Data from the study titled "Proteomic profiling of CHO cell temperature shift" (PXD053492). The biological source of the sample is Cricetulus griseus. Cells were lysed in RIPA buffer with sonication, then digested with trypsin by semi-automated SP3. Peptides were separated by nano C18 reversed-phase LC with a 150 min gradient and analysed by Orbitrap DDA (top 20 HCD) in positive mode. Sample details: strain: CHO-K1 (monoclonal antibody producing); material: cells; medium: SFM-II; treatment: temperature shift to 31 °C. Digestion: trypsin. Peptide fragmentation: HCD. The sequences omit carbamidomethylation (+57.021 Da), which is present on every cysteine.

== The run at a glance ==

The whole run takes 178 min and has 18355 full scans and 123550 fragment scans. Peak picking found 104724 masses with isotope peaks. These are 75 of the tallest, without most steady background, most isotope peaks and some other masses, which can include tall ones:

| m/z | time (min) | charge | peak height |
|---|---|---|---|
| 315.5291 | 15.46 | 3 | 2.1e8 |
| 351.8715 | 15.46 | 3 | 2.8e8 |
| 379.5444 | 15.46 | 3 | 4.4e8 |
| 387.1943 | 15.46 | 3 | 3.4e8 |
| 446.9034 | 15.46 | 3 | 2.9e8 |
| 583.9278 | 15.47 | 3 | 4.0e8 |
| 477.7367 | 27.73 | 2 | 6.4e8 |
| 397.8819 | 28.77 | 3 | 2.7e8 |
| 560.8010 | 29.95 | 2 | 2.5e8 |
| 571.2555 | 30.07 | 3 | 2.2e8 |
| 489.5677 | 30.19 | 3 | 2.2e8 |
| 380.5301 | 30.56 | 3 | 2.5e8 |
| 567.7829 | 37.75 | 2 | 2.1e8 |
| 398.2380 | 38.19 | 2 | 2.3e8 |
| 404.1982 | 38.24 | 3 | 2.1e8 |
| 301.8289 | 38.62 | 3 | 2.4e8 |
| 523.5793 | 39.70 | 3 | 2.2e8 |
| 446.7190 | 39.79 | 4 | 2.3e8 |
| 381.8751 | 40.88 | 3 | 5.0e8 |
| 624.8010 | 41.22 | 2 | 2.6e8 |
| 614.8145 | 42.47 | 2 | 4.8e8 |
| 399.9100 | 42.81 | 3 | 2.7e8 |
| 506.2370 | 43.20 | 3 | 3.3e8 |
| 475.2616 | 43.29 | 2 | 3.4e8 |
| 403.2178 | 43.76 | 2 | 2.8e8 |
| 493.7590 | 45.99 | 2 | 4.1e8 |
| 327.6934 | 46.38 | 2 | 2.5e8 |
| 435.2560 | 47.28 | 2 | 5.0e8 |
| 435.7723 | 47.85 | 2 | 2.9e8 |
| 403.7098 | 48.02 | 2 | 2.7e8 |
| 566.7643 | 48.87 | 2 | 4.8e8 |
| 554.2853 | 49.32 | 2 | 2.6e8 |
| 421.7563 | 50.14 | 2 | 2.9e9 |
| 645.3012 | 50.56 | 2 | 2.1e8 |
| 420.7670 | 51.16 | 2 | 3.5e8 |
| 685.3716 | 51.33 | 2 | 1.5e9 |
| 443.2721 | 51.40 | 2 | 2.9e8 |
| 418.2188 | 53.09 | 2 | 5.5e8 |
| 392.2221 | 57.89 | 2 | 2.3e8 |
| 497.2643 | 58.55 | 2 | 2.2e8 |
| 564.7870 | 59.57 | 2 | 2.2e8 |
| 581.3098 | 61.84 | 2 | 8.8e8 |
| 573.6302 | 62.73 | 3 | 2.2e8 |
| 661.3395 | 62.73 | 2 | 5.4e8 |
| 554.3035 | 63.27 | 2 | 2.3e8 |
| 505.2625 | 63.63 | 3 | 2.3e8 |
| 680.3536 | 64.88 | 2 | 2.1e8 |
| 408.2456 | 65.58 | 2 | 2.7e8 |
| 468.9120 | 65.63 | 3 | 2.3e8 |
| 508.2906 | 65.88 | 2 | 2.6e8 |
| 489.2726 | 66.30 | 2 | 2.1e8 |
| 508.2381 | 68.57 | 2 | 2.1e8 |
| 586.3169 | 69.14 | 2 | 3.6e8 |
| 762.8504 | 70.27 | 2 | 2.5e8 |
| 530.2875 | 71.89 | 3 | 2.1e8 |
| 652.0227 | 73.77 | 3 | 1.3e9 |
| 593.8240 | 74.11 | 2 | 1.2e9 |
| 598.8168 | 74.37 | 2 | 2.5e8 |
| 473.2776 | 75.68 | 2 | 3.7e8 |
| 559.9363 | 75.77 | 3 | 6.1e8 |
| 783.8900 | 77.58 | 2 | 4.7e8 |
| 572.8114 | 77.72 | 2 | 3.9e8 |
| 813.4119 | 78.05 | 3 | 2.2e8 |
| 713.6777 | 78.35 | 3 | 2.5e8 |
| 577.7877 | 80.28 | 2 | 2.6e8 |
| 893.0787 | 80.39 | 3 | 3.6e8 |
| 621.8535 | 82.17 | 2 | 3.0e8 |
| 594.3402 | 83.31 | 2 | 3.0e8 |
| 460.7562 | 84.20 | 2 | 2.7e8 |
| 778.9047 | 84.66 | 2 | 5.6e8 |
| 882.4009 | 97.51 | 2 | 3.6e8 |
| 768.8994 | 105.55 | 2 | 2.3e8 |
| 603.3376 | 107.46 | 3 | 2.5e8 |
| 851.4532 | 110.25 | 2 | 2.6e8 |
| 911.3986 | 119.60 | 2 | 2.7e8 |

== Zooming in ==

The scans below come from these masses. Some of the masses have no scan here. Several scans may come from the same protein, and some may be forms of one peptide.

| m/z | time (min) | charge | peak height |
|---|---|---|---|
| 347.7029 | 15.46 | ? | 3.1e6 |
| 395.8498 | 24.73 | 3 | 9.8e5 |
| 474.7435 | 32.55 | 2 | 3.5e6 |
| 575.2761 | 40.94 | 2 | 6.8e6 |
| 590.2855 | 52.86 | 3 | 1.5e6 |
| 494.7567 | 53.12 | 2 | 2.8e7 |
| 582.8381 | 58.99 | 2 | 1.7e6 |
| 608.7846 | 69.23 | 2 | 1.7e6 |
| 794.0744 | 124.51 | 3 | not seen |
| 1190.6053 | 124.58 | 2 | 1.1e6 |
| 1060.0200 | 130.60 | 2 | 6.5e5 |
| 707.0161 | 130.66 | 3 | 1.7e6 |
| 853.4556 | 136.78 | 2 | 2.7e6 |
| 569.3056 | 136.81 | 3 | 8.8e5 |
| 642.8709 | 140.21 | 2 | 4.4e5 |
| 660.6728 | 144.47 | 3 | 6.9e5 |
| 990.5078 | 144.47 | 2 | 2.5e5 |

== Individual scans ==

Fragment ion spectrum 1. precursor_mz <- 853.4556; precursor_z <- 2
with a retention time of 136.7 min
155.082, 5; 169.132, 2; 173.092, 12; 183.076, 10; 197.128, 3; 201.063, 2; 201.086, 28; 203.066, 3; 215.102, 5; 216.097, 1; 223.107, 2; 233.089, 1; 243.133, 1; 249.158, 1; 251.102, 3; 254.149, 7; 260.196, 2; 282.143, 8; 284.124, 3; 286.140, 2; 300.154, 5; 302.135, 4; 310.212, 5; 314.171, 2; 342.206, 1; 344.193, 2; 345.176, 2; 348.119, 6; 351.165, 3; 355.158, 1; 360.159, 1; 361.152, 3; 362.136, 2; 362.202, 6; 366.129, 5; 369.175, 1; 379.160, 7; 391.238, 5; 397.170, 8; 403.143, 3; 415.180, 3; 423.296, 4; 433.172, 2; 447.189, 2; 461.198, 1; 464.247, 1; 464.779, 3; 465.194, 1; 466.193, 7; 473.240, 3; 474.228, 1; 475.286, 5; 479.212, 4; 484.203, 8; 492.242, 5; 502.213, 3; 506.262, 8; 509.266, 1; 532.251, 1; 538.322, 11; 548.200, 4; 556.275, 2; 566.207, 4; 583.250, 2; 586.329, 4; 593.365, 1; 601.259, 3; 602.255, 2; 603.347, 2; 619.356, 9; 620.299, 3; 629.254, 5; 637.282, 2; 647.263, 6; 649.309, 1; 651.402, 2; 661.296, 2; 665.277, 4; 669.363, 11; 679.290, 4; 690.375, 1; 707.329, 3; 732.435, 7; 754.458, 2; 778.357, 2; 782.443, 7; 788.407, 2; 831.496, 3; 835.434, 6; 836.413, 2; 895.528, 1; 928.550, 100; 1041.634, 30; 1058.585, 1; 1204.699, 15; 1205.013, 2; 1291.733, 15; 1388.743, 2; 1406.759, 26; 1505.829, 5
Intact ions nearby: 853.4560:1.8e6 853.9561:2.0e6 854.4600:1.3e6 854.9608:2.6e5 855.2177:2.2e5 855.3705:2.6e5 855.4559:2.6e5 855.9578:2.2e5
Top hit: EAVDSYLPVILDMIK
Chance of being right: 99%
Source protein: Prosaposin (Psap, A0A9J7J6G5)
Identified fragments: int. PV-CO (169.132) | a2 (173.092) | b2-H2O (183.076) | int. PV (197.128) | b2 (201.086) | int. DS (203.066) | int. VD (215.102) | int. SY-CO (223.107) | int. SY-H2O (233.089) | int. SY (251.102) | y2 (260.196) | b3-H2O (282.143) | int. VDS-H2O (284.124) | int. AVD (286.140) | b3 (300.154) | int. VDS (302.135) | int. LPV (310.212) | int. DSY-H2O (348.119) | int. LDM (360.159) | int. DSY (366.129) | y3 (391.238) | b4-H2O (397.170) | b4 (415.180) | int. LPVI (423.296) | y8(2+) (464.779) | int. VDSY (465.194) | int. ILDM (473.240) | int. DSYL (479.212) | b5-H2O (484.203) | b5 (502.213) | y4 (506.262) | int. PVILD (538.322) | a6 (637.282) | b6-H2O (647.263) | b6 (665.277) | int. PVILDM (669.363) | y6 (732.435) | b7 (778.357) | y7 (831.496) | y8 (928.550) | y9 (1041.634) | y10 (1204.699) | y11 (1291.733) | y12-H2O (1388.743) | y12 (1406.759) | y13 (1505.829)

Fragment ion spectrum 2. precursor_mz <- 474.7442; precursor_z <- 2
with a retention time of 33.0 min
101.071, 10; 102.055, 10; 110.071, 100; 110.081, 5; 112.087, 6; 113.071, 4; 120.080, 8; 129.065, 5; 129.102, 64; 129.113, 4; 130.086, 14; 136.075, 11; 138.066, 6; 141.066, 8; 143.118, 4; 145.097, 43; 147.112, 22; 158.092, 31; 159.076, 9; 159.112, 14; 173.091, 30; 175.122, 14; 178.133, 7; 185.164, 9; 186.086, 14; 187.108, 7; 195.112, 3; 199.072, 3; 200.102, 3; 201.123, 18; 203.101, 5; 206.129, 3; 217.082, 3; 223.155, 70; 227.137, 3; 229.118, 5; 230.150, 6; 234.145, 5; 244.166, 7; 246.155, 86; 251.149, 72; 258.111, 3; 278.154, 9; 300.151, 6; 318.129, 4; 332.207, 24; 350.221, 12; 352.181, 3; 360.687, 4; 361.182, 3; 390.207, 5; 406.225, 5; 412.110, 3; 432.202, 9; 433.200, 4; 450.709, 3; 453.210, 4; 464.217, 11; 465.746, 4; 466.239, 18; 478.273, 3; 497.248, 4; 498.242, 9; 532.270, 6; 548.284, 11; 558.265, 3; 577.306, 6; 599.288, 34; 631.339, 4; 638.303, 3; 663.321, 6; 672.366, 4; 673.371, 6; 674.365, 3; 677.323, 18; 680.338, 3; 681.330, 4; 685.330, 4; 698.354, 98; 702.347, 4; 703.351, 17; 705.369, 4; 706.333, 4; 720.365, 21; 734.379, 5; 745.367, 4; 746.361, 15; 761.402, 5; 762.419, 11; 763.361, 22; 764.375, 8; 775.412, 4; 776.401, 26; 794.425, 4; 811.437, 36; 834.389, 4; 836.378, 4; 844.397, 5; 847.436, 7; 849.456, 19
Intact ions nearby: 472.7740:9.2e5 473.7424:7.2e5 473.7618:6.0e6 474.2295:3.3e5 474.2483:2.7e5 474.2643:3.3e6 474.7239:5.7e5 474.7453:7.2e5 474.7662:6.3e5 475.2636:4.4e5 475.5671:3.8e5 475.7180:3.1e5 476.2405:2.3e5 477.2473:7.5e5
Top hit: TAVECGALK
Chance of being right: 90%
Source protein: Prosaposin (Psap, A0A9J7J6G5)
Identified fragments: imm(E) (102.055) | y1-H2O (129.102) | y1-NH3 (130.086) | a2 (145.097) | y1 (147.112) | b2 (173.091) | a3 (244.166) | prec-H2O(2+) (465.746) | prec-NH3(2+) (466.239) | y5 (548.284) | y6 (677.323) | y7 (776.401) | y8 (847.436)

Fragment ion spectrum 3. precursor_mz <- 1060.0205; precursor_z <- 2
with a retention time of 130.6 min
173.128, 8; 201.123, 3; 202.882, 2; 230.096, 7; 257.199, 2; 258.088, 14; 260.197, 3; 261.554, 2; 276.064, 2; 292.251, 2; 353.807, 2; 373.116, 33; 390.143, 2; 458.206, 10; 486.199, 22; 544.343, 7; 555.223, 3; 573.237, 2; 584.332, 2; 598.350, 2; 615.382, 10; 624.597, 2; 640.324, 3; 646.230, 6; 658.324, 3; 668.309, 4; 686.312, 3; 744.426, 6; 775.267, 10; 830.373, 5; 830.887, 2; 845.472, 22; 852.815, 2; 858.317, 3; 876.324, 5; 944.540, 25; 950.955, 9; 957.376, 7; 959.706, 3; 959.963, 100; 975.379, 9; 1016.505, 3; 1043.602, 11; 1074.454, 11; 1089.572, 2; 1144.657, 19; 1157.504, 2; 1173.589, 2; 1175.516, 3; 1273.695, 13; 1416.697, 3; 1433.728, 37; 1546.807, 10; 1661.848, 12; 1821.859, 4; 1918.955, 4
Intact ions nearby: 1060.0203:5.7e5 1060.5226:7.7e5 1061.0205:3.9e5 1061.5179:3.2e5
Top hit: SLPCDICETVVTEAGNLLK
Chance of being right: 99%
Source protein: Prosaposin (Psap, A0A9J7J6G5)
Identified fragments: a2 (173.128) | b2 (201.123) | int. PC-CO (230.096) | int. PC (258.088) | y2 (260.197) | int. CD (276.064) | int. PCD (373.116) | b4 (458.206) | int. LPCD (486.199) | y5 (544.343) | b5-H2O (555.223) | b5 (573.237) | y6-NH3 (598.350) | y6 (615.382) | int. PCDIC (646.230) | a6 (658.324) | b6-H2O (668.309) | b6 (686.312) | y7 (744.426) | y8 (845.472) | y9 (944.540) | y17-H2O(2+) (950.955) | b8-H2O (957.376) | y17(2+) (959.963) | b8 (975.379) | y18(2+) (1016.505) | y10 (1043.602) | y11 (1144.657) | b10-H2O (1157.504) | b10 (1175.516) | y12 (1273.695) | y13-NH3 (1416.697) | y13 (1433.728) | y14 (1546.807) | y15 (1661.848) | y16 (1821.859)

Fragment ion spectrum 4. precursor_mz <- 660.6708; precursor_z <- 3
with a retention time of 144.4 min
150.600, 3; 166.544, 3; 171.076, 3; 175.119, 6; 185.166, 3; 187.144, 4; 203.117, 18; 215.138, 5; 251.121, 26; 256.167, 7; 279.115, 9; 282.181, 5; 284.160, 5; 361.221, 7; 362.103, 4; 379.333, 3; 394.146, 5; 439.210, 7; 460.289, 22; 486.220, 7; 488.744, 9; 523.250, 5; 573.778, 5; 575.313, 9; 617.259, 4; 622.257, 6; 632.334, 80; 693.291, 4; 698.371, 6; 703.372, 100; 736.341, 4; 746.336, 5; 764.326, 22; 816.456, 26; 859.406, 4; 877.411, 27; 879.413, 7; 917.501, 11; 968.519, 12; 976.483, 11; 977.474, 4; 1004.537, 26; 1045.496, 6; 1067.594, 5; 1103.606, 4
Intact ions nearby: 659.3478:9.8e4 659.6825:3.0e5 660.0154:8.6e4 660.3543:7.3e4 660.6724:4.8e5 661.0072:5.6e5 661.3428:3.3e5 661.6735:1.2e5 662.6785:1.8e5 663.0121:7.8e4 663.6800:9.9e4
Top hit: FMDDIAALVSTIAGDVVSR
Chance of being right: 99%
Source protein: Dedicator of cytokinesis 7 (Dock7, A0A8C2MF64)
Identified fragments: y1 (175.119) | int. TI-CO (187.144) | int. TI (215.138) | a2 (251.121) | int. IAA (256.167) | b2 (279.115) | y3 (361.221) | int. MDD (362.103) | b3 (394.146) | y4 (460.289) | y5 (575.313) | b5 (622.257) | y6 (632.334) | b6 (693.291) | y7 (703.372) | b7 (764.326) | y8 (816.456) | b8-H2O (859.406) | b8 (877.411) | y9 (917.501) | b9 (976.483) | y10 (1004.537) | b10-H2O (1045.496) | y11 (1103.606)

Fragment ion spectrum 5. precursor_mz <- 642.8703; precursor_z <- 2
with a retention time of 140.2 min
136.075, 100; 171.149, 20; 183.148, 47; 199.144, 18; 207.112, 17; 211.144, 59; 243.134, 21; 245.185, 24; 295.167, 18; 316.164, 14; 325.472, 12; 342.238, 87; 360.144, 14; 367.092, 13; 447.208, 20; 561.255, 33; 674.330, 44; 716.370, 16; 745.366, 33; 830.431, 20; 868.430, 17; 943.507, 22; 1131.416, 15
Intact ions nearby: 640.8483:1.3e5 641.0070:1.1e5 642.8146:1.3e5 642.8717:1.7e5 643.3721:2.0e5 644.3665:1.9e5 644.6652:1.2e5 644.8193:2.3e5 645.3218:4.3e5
Top hit: VVAPFMANIPLL
Chance of being right: 90%
Source protein: Prosaposin (Psap, A0A9J7J6G5)
Identified fragments: a2 (171.149) | b2 (199.144) | y2 (245.185) | int. APF (316.164) | y3 (342.238) | int. APFM (447.208) | int. PFMANI (674.330) | b7 (716.370) | b8 (830.431) | b9 (943.507)

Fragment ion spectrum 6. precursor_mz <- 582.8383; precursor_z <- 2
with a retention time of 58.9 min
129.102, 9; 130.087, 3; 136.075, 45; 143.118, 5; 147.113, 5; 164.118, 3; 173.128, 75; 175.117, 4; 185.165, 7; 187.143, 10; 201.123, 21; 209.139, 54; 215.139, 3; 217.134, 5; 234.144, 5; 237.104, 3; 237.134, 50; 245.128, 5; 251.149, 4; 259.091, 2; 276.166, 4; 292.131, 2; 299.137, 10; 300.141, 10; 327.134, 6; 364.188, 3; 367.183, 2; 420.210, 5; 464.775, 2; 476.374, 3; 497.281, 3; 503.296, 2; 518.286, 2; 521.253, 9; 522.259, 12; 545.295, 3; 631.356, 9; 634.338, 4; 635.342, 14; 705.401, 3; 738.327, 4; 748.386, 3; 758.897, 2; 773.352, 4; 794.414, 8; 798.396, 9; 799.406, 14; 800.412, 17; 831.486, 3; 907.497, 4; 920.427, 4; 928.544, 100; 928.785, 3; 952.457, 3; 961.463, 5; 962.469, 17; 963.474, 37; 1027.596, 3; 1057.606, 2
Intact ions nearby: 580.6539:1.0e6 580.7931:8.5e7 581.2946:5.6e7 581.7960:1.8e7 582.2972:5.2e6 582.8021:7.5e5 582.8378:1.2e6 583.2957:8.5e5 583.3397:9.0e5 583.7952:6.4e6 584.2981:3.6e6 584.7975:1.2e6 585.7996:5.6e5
Top hit: HVPSLILETR
Chance of being right: 99%
Source protein: Acetoacetyl-CoA synthetase (Aacs, A0A8C2MQ59)
Identified fragments: y1 (175.117) | a2 (209.139) | b2 (237.134) | y2 (276.166) | y8(2+) (464.775) | y4 (518.286) | y7 (831.486) | y8 (928.544) | y9 (1027.596)

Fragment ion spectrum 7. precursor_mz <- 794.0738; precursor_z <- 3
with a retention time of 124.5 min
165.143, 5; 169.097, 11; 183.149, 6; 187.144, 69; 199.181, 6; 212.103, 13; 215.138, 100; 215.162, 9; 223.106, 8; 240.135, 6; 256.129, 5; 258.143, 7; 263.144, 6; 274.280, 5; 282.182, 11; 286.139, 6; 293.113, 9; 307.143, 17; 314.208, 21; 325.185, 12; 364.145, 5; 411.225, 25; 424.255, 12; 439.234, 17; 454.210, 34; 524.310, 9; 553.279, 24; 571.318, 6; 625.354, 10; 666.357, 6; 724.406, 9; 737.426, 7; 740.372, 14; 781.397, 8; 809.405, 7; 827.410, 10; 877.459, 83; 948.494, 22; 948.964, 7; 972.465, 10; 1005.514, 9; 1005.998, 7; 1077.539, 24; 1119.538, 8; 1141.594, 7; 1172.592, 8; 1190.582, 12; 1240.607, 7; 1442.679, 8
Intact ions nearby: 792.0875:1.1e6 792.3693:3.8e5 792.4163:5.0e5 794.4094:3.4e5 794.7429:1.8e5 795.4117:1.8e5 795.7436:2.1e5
Top hit: TLVPALELTDSYEAPNIVFCK
Chance of being right: 99%
Source protein: Prosaposin (Psap, A0A9J7J6G5)
Identified fragments: int. PA (169.097) | a2 (187.144) | int. PN (212.103) | b2 (215.138) | int. PAL (282.182) | int. YE (293.113) | y2 (307.143) | b3 (314.208) | int. PNI (325.185) | int. PALE (411.225) | int. PNIV (424.255) | y7(2+) (439.234) | y3 (454.210) | int. PALEL (524.310) | y4 (553.279) | int. PALELT (625.354) | y5 (666.357) | y7 (877.459) | y8 (948.494) | y9 (1077.539) | y10 (1240.607) | y12 (1442.679)

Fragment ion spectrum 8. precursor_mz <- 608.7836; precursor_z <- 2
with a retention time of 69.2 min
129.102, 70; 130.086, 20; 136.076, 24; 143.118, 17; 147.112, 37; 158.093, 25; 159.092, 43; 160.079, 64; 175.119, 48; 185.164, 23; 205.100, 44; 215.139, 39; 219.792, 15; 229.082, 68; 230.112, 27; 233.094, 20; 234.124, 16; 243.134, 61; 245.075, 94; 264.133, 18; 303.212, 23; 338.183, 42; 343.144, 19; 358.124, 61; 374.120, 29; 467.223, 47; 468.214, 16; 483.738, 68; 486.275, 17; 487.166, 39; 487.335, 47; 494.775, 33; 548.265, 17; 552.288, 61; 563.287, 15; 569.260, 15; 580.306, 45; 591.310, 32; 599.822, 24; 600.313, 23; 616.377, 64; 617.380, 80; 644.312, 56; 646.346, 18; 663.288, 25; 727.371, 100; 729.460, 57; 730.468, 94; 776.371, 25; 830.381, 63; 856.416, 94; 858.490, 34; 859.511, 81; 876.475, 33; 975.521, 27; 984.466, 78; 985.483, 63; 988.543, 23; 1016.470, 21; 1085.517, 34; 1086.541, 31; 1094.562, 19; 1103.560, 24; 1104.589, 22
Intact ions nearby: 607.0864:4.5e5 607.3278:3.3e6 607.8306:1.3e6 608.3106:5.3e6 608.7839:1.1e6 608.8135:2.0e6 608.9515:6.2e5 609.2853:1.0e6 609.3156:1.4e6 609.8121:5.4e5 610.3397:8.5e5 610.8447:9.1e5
Top hit: MTQEFLEYR
Chance of being right: 99%
Source protein: Alpha-mannosidase (Man2b2, A0A8C2MGN8)
Identified fragments: imm(Y) (136.076) | y1-NH3 (158.093) | y1 (175.119) | a2 (205.100) | b2 (233.094) | y2 (338.183) | b3-H2O (343.144) | y3 (467.223) | y7-H2O(2+) (483.738) | y4-NH3 (563.287) | y4 (580.306) | y5 (727.371) | y6 (856.416) | y7 (984.466) | y8 (1085.517)

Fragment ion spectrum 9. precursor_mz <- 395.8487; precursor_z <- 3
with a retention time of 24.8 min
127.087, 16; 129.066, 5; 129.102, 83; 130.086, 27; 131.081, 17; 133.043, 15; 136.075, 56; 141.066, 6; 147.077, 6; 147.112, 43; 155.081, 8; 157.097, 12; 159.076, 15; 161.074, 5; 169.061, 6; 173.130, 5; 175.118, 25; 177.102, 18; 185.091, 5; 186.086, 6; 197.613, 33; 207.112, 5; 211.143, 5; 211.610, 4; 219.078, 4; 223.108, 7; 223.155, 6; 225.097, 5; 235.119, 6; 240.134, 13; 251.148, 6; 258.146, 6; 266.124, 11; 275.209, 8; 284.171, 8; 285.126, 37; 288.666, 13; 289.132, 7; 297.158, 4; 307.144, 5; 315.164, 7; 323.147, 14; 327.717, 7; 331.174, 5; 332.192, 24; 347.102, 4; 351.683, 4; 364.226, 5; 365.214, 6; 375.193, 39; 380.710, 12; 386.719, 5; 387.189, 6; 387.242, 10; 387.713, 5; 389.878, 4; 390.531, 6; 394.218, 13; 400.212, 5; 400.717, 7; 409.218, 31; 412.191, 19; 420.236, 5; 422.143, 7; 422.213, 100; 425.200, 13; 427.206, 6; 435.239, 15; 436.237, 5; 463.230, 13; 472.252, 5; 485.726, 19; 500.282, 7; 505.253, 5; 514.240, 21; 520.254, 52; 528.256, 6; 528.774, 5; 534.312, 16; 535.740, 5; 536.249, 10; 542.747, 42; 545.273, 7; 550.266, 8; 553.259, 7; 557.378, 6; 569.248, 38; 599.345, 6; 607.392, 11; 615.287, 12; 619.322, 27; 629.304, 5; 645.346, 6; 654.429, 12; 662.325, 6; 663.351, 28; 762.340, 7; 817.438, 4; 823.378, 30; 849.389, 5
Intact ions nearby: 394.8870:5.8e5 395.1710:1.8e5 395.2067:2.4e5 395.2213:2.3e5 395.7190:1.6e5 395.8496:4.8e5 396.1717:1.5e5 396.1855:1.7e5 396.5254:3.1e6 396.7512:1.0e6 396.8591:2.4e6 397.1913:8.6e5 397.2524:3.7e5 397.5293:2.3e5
Top hit: TGGFCEVCKK
Chance of being right: 99%
Source protein: Prosaposin (Psap, A0A9J7J6G5)
Identified fragments: y1-H2O (129.102) | y1-NH3 (130.086) | a2 (131.081) | imm(C(cam)) (133.043) | b2-H2O (141.066) | y1 (147.112) | b2 (159.076) | y2 (275.209) | y6(2+) (412.191) | y3 (435.239) | y7(2+) (485.726) | y8(2+) (514.240) | y4 (534.312) | y9(2+) (542.747) | y5-H2O (645.346) | y5 (663.351) | y6 (823.378)

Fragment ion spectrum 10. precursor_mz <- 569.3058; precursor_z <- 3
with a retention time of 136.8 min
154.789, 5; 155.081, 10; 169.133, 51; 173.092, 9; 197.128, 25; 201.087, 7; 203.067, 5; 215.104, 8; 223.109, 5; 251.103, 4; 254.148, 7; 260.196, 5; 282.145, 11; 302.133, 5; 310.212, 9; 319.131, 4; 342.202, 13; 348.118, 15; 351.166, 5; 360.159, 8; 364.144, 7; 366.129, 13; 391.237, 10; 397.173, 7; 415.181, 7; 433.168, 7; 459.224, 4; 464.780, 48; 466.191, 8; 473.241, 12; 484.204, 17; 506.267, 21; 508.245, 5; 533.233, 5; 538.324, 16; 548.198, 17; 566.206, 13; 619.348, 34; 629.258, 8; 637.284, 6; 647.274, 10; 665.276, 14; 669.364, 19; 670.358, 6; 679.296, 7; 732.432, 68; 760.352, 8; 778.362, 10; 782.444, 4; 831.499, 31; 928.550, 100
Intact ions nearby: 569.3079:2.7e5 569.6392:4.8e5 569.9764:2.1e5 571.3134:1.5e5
Same neutral mass as scan 1, in a different charge state and at about the same time. Recurring here: scan 1's b7, y2, y3, y4, y6, y7, y8 and y8(2+).
Top hit: EAVDSYLPVILDMIK
Chance of being right: 99%
Source protein: Prosaposin (Psap, A0A9J7J6G5)
Identified fragments: int. PV-CO (169.133) | a2 (173.092) | int. PV (197.128) | b2 (201.087) | int. DS (203.067) | int. VD (215.104) | int. SY-CO (223.109) | int. SY (251.103) | y2 (260.196) | b3-H2O (282.145) | int. VDS (302.133) | int. LPV (310.212) | int. ILD (342.202) | int. DSY-H2O (348.118) | int. LDM (360.159) | int. DSY (366.129) | y3 (391.237) | b4-H2O (397.173) | b4 (415.181) | y8(2+) (464.780) | int. ILDM (473.241) | b5-H2O (484.204) | y4 (506.267) | int. PVILD (538.324) | y5 (619.348) | a6 (637.284) | b6 (665.276) | int. PVILDM (669.364) | y6 (732.432) | b7-H2O (760.352) | b7 (778.362) | y7 (831.499) | y8 (928.550)

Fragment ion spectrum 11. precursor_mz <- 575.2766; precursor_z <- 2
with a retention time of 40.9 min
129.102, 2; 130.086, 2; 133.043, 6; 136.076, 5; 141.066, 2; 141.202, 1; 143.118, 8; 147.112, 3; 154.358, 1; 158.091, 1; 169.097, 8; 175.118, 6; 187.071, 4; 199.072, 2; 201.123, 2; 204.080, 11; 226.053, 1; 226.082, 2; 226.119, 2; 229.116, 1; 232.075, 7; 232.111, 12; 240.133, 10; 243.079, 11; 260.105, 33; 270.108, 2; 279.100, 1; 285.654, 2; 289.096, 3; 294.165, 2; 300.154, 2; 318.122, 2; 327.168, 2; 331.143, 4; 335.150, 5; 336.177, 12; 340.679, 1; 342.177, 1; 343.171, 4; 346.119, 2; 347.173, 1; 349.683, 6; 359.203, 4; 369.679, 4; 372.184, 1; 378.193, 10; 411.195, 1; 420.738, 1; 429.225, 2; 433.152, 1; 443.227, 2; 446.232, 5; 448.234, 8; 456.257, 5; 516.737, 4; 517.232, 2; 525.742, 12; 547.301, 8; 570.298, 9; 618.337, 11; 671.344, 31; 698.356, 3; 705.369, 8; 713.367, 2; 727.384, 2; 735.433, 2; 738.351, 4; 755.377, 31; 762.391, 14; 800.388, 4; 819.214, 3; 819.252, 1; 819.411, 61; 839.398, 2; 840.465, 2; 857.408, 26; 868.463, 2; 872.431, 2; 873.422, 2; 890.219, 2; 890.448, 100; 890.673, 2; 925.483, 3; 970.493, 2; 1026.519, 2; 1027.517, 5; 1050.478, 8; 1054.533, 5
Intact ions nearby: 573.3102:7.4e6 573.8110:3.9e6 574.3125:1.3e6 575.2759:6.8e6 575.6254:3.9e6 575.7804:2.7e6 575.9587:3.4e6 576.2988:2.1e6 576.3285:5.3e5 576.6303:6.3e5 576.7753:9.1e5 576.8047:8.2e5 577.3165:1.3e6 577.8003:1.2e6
Top hit: VCAGGSAVLCR
Chance of being right: 99%
Source protein: Prosaposin (Psap, A0A9J7J6G5)
Identified fragments: imm(C(cam)) (133.043) | y1-NH3 (158.091) | y1 (175.118) | int. CA-CO (204.080) | int. CA (232.075) | a2 (232.111) | b2 (260.105) | int. CAG (289.096) | y2-NH3 (318.122) | b3 (331.143) | y2 (335.150) | int. CAGG (346.119) | y3 (448.234) | y10-H2O(2+) (516.737) | y10-NH3(2+) (517.232) | y10(2+) (525.742) | y4 (547.301) | y5 (618.337) | y6 (705.369) | y7 (762.391) | y8 (819.411) | y9-H2O (872.431) | y9-NH3 (873.422) | y9 (890.448) | y10 (1050.478)
Probably mixed in: RADLNQGIGEPQSPSR, charge 3, m/z 575.63; its peaks: b3 (343.171) | y3 (359.203) | y4 (446.232) | b4 (456.257) | b5 (570.298) | y6 (671.344) | b6 (698.356) | b7 (755.377) | y7 (800.388) | y8 (857.408) | b8 (868.463) | b9 (925.483) | y9 (970.493) | y10 (1027.517)

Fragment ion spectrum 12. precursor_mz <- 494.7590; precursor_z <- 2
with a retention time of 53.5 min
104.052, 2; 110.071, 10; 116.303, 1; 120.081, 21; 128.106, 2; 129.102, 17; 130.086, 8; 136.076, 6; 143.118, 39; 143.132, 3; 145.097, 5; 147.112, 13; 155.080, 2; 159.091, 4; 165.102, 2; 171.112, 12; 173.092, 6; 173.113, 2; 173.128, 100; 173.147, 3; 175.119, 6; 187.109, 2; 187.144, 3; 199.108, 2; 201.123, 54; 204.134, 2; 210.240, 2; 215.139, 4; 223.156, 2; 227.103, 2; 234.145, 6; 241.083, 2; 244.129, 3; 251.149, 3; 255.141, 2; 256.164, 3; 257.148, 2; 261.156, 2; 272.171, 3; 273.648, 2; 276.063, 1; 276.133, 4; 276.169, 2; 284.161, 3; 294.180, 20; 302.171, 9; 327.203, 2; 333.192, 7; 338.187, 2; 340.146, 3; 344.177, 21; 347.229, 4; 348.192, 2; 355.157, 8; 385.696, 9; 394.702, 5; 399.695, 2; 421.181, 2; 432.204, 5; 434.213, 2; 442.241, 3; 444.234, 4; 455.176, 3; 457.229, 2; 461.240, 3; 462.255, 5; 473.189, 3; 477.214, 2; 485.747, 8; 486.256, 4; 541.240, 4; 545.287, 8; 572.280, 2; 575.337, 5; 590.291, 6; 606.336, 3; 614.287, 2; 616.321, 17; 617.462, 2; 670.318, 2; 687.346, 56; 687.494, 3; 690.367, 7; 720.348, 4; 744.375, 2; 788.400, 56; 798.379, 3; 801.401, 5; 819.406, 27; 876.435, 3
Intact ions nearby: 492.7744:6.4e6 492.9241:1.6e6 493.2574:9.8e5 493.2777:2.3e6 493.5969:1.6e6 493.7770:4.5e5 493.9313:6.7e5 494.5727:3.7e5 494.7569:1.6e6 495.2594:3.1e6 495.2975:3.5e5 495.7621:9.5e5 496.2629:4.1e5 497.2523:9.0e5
Top hit: SITAALCPR
Chance of being right: 90%
Source protein: Alpha-mannosidase (Man2b2, A0A8C2MGN8)
Identified fragments: a2 (173.128) | y1 (175.119) | b2 (201.123) | int. TAA (244.129) | y2-NH3 (255.141) | int. AAL (256.164) | y2 (272.171) | b3-H2O (284.161) | b3 (302.171) | y7-H2O(2+) (385.696) | y7(2+) (394.702) | y3 (432.204) | y8-H2O(2+) (442.241) | prec-NH3(2+) (486.256) | y4 (545.287) | y5 (616.321) | y7 (788.400)

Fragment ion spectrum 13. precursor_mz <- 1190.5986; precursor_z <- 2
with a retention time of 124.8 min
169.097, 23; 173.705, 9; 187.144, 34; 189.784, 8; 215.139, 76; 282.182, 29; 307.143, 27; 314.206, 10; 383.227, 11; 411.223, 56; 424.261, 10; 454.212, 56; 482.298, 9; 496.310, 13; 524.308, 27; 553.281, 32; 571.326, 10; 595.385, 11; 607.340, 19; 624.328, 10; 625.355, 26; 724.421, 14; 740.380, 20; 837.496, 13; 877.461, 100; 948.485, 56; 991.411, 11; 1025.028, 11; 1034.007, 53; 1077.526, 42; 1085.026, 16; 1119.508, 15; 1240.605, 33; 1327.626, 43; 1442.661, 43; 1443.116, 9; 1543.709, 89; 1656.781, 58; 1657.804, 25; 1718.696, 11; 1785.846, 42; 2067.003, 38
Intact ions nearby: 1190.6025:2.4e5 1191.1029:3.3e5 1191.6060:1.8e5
The same neutral mass as scan 7, at another charge and at about the same time. Recurring here: scan 7's y2, y3, y4, y7, y8, y9, y10 and y12.
Top hit: TLVPALELTDSYEAPNIVFCK
Chance of being right: 99%
Source protein: Prosaposin (Psap, A0A9J7J6G5)
Identified fragments: int. PA (169.097) | a2 (187.144) | b2 (215.139) | int. PAL (282.182) | y2 (307.143) | b3 (314.206) | int. PALE (411.223) | y3 (454.212) | b5 (482.298) | int. PALEL (524.308) | y4 (553.281) | int. PNIVF (571.326) | b6 (595.385) | int. PALELT (625.355) | b7 (724.421) | b8 (837.496) | y7 (877.461) | y8 (948.485) | y18(2+) (1034.007) | y9 (1077.526) | y10 (1240.605) | y11 (1327.626) | y12 (1442.661) | y13 (1543.709) | y14 (1656.781) | y15 (1785.846) | y18 (2067.003)

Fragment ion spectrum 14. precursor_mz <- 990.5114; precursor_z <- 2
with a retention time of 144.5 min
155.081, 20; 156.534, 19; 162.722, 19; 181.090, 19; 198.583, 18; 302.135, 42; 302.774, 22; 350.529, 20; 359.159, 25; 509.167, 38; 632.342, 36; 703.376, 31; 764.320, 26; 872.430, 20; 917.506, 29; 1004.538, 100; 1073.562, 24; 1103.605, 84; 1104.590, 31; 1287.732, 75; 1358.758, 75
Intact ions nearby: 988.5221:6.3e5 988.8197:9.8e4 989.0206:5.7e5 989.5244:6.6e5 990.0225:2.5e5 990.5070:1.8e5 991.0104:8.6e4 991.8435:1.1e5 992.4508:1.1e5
Same neutral mass as scan 4, in a different charge state and at about the same time. The peaks in common include scan 4's b7, y6, y7, y9, y10 and y11.
Top hit: FMDDIAALVSTIAGDVVSR
Chance of being right: 90%
Source protein: Dedicator of cytokinesis 7 (Dock7, A0A8C2MF64)
Identified fragments: b4 (509.167) | y6 (632.342) | y7 (703.376) | b7 (764.320) | y9 (917.506) | y10 (1004.538) | y11 (1103.605) | y13 (1287.732) | y14 (1358.758)

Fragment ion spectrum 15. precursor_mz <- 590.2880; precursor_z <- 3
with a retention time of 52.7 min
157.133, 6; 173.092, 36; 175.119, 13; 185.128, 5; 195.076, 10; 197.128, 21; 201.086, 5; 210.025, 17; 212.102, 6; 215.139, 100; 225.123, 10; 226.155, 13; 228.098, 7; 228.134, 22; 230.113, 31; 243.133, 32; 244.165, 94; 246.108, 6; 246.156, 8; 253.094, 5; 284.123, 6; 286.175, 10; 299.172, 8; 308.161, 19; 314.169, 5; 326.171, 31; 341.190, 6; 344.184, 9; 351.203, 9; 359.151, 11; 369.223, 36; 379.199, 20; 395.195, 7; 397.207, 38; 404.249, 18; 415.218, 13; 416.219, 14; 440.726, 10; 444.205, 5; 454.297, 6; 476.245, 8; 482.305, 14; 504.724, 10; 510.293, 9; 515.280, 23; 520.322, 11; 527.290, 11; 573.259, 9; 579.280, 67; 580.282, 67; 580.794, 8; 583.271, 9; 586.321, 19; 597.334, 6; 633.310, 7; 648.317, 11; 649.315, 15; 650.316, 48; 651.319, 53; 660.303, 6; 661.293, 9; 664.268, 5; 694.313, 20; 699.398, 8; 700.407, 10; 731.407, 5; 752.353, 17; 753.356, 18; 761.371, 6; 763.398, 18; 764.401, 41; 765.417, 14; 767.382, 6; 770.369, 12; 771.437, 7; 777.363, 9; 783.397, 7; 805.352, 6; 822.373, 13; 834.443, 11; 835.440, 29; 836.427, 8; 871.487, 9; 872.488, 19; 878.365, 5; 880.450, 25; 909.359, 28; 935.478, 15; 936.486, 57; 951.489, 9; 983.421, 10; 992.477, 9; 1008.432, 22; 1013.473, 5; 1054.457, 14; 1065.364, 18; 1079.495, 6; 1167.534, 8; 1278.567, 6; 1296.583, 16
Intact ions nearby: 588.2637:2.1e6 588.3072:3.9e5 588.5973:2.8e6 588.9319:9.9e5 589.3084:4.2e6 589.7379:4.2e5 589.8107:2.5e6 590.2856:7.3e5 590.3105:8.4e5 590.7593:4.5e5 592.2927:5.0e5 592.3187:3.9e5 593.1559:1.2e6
Top hit: TQELAFATHQDPADPK
Chance of being right: 90%
Source protein: Dedicator of cytokinesis 7 (Dock7, A0A8C2MF64)
Identified fragments: b2-H2O (212.102) | y2-H2O (226.155) | b2 (230.113) | y2 (244.165) | b3 (359.151) | y5 (527.290) | y12(2+) (649.315) | y7-H2O (752.353) | y7-NH3 (753.356) | b7 (761.371) | y7 (770.369) | y10 (1079.495)
Probably mixed in: EITALAPSTM[Oxidation]K, charge 2, m/z 589.31; its peaks: b2 (243.133) | b3 (344.184) | y3 (395.195) | b4 (415.218) | y5 (579.280) | y6 (650.316) | y7 (763.398) | y8 (834.443) | y9 (935.478)

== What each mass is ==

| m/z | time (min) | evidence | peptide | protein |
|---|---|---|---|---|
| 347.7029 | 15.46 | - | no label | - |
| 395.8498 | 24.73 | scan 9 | TGGFCEVCKK | Psap |
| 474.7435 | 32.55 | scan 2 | TAVECGALK | Psap |
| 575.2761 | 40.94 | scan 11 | VCAGGSAVLCR | Psap |
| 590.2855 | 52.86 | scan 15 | TQELAFATHQDPADPK | Dock7 |
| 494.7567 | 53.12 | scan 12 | SITAALCPR | Man2b2 |
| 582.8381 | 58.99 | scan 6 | HVPSLILETR | Aacs |
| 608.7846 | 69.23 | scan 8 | MTQEFLEYR | Man2b2 |
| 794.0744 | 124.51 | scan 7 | TLVPALELTDSYEAPNIVFCK | Psap |
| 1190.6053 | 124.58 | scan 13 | TLVPALELTDSYEAPNIVFCK | Psap |
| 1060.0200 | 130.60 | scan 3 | SLPCDICETVVTEAGNLLK | Psap |
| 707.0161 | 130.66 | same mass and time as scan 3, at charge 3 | SLPCDICETVVTEAGNLLK | Psap |
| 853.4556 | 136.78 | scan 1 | EAVDSYLPVILDMIK | Psap |
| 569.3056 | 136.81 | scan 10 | EAVDSYLPVILDMIK | Psap |
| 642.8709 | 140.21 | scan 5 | VVAPFMANIPLL | Psap |
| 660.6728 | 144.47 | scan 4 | FMDDIAALVSTIAGDVVSR | Dock7 |
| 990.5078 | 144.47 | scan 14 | FMDDIAALVSTIAGDVVSR | Dock7 |

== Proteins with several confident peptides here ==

- Scans 1, 2, 3, 5, 7, 9, 10, 11 and 13: 7 peptides of Prosaposin (Psap, A0A9J7J6G5). These scans cover residues 24-34, 38-46, 60-78, 108-122, 167-178, 284-304 and 411-420 of its 530 residues.
- Scans 4, 14 and 15: 2 peptides of Dedicator of cytokinesis 7 (Dock7, A0A8C2MF64). These scans cover residues 1040-1058 and 1994-2009 of its 2130 residues.
- Scans 8 and 12: 2 peptides of Alpha-mannosidase (Man2b2, A0A8C2MGN8). These scans cover residues 608-616 and 824-832 of its 1006 residues.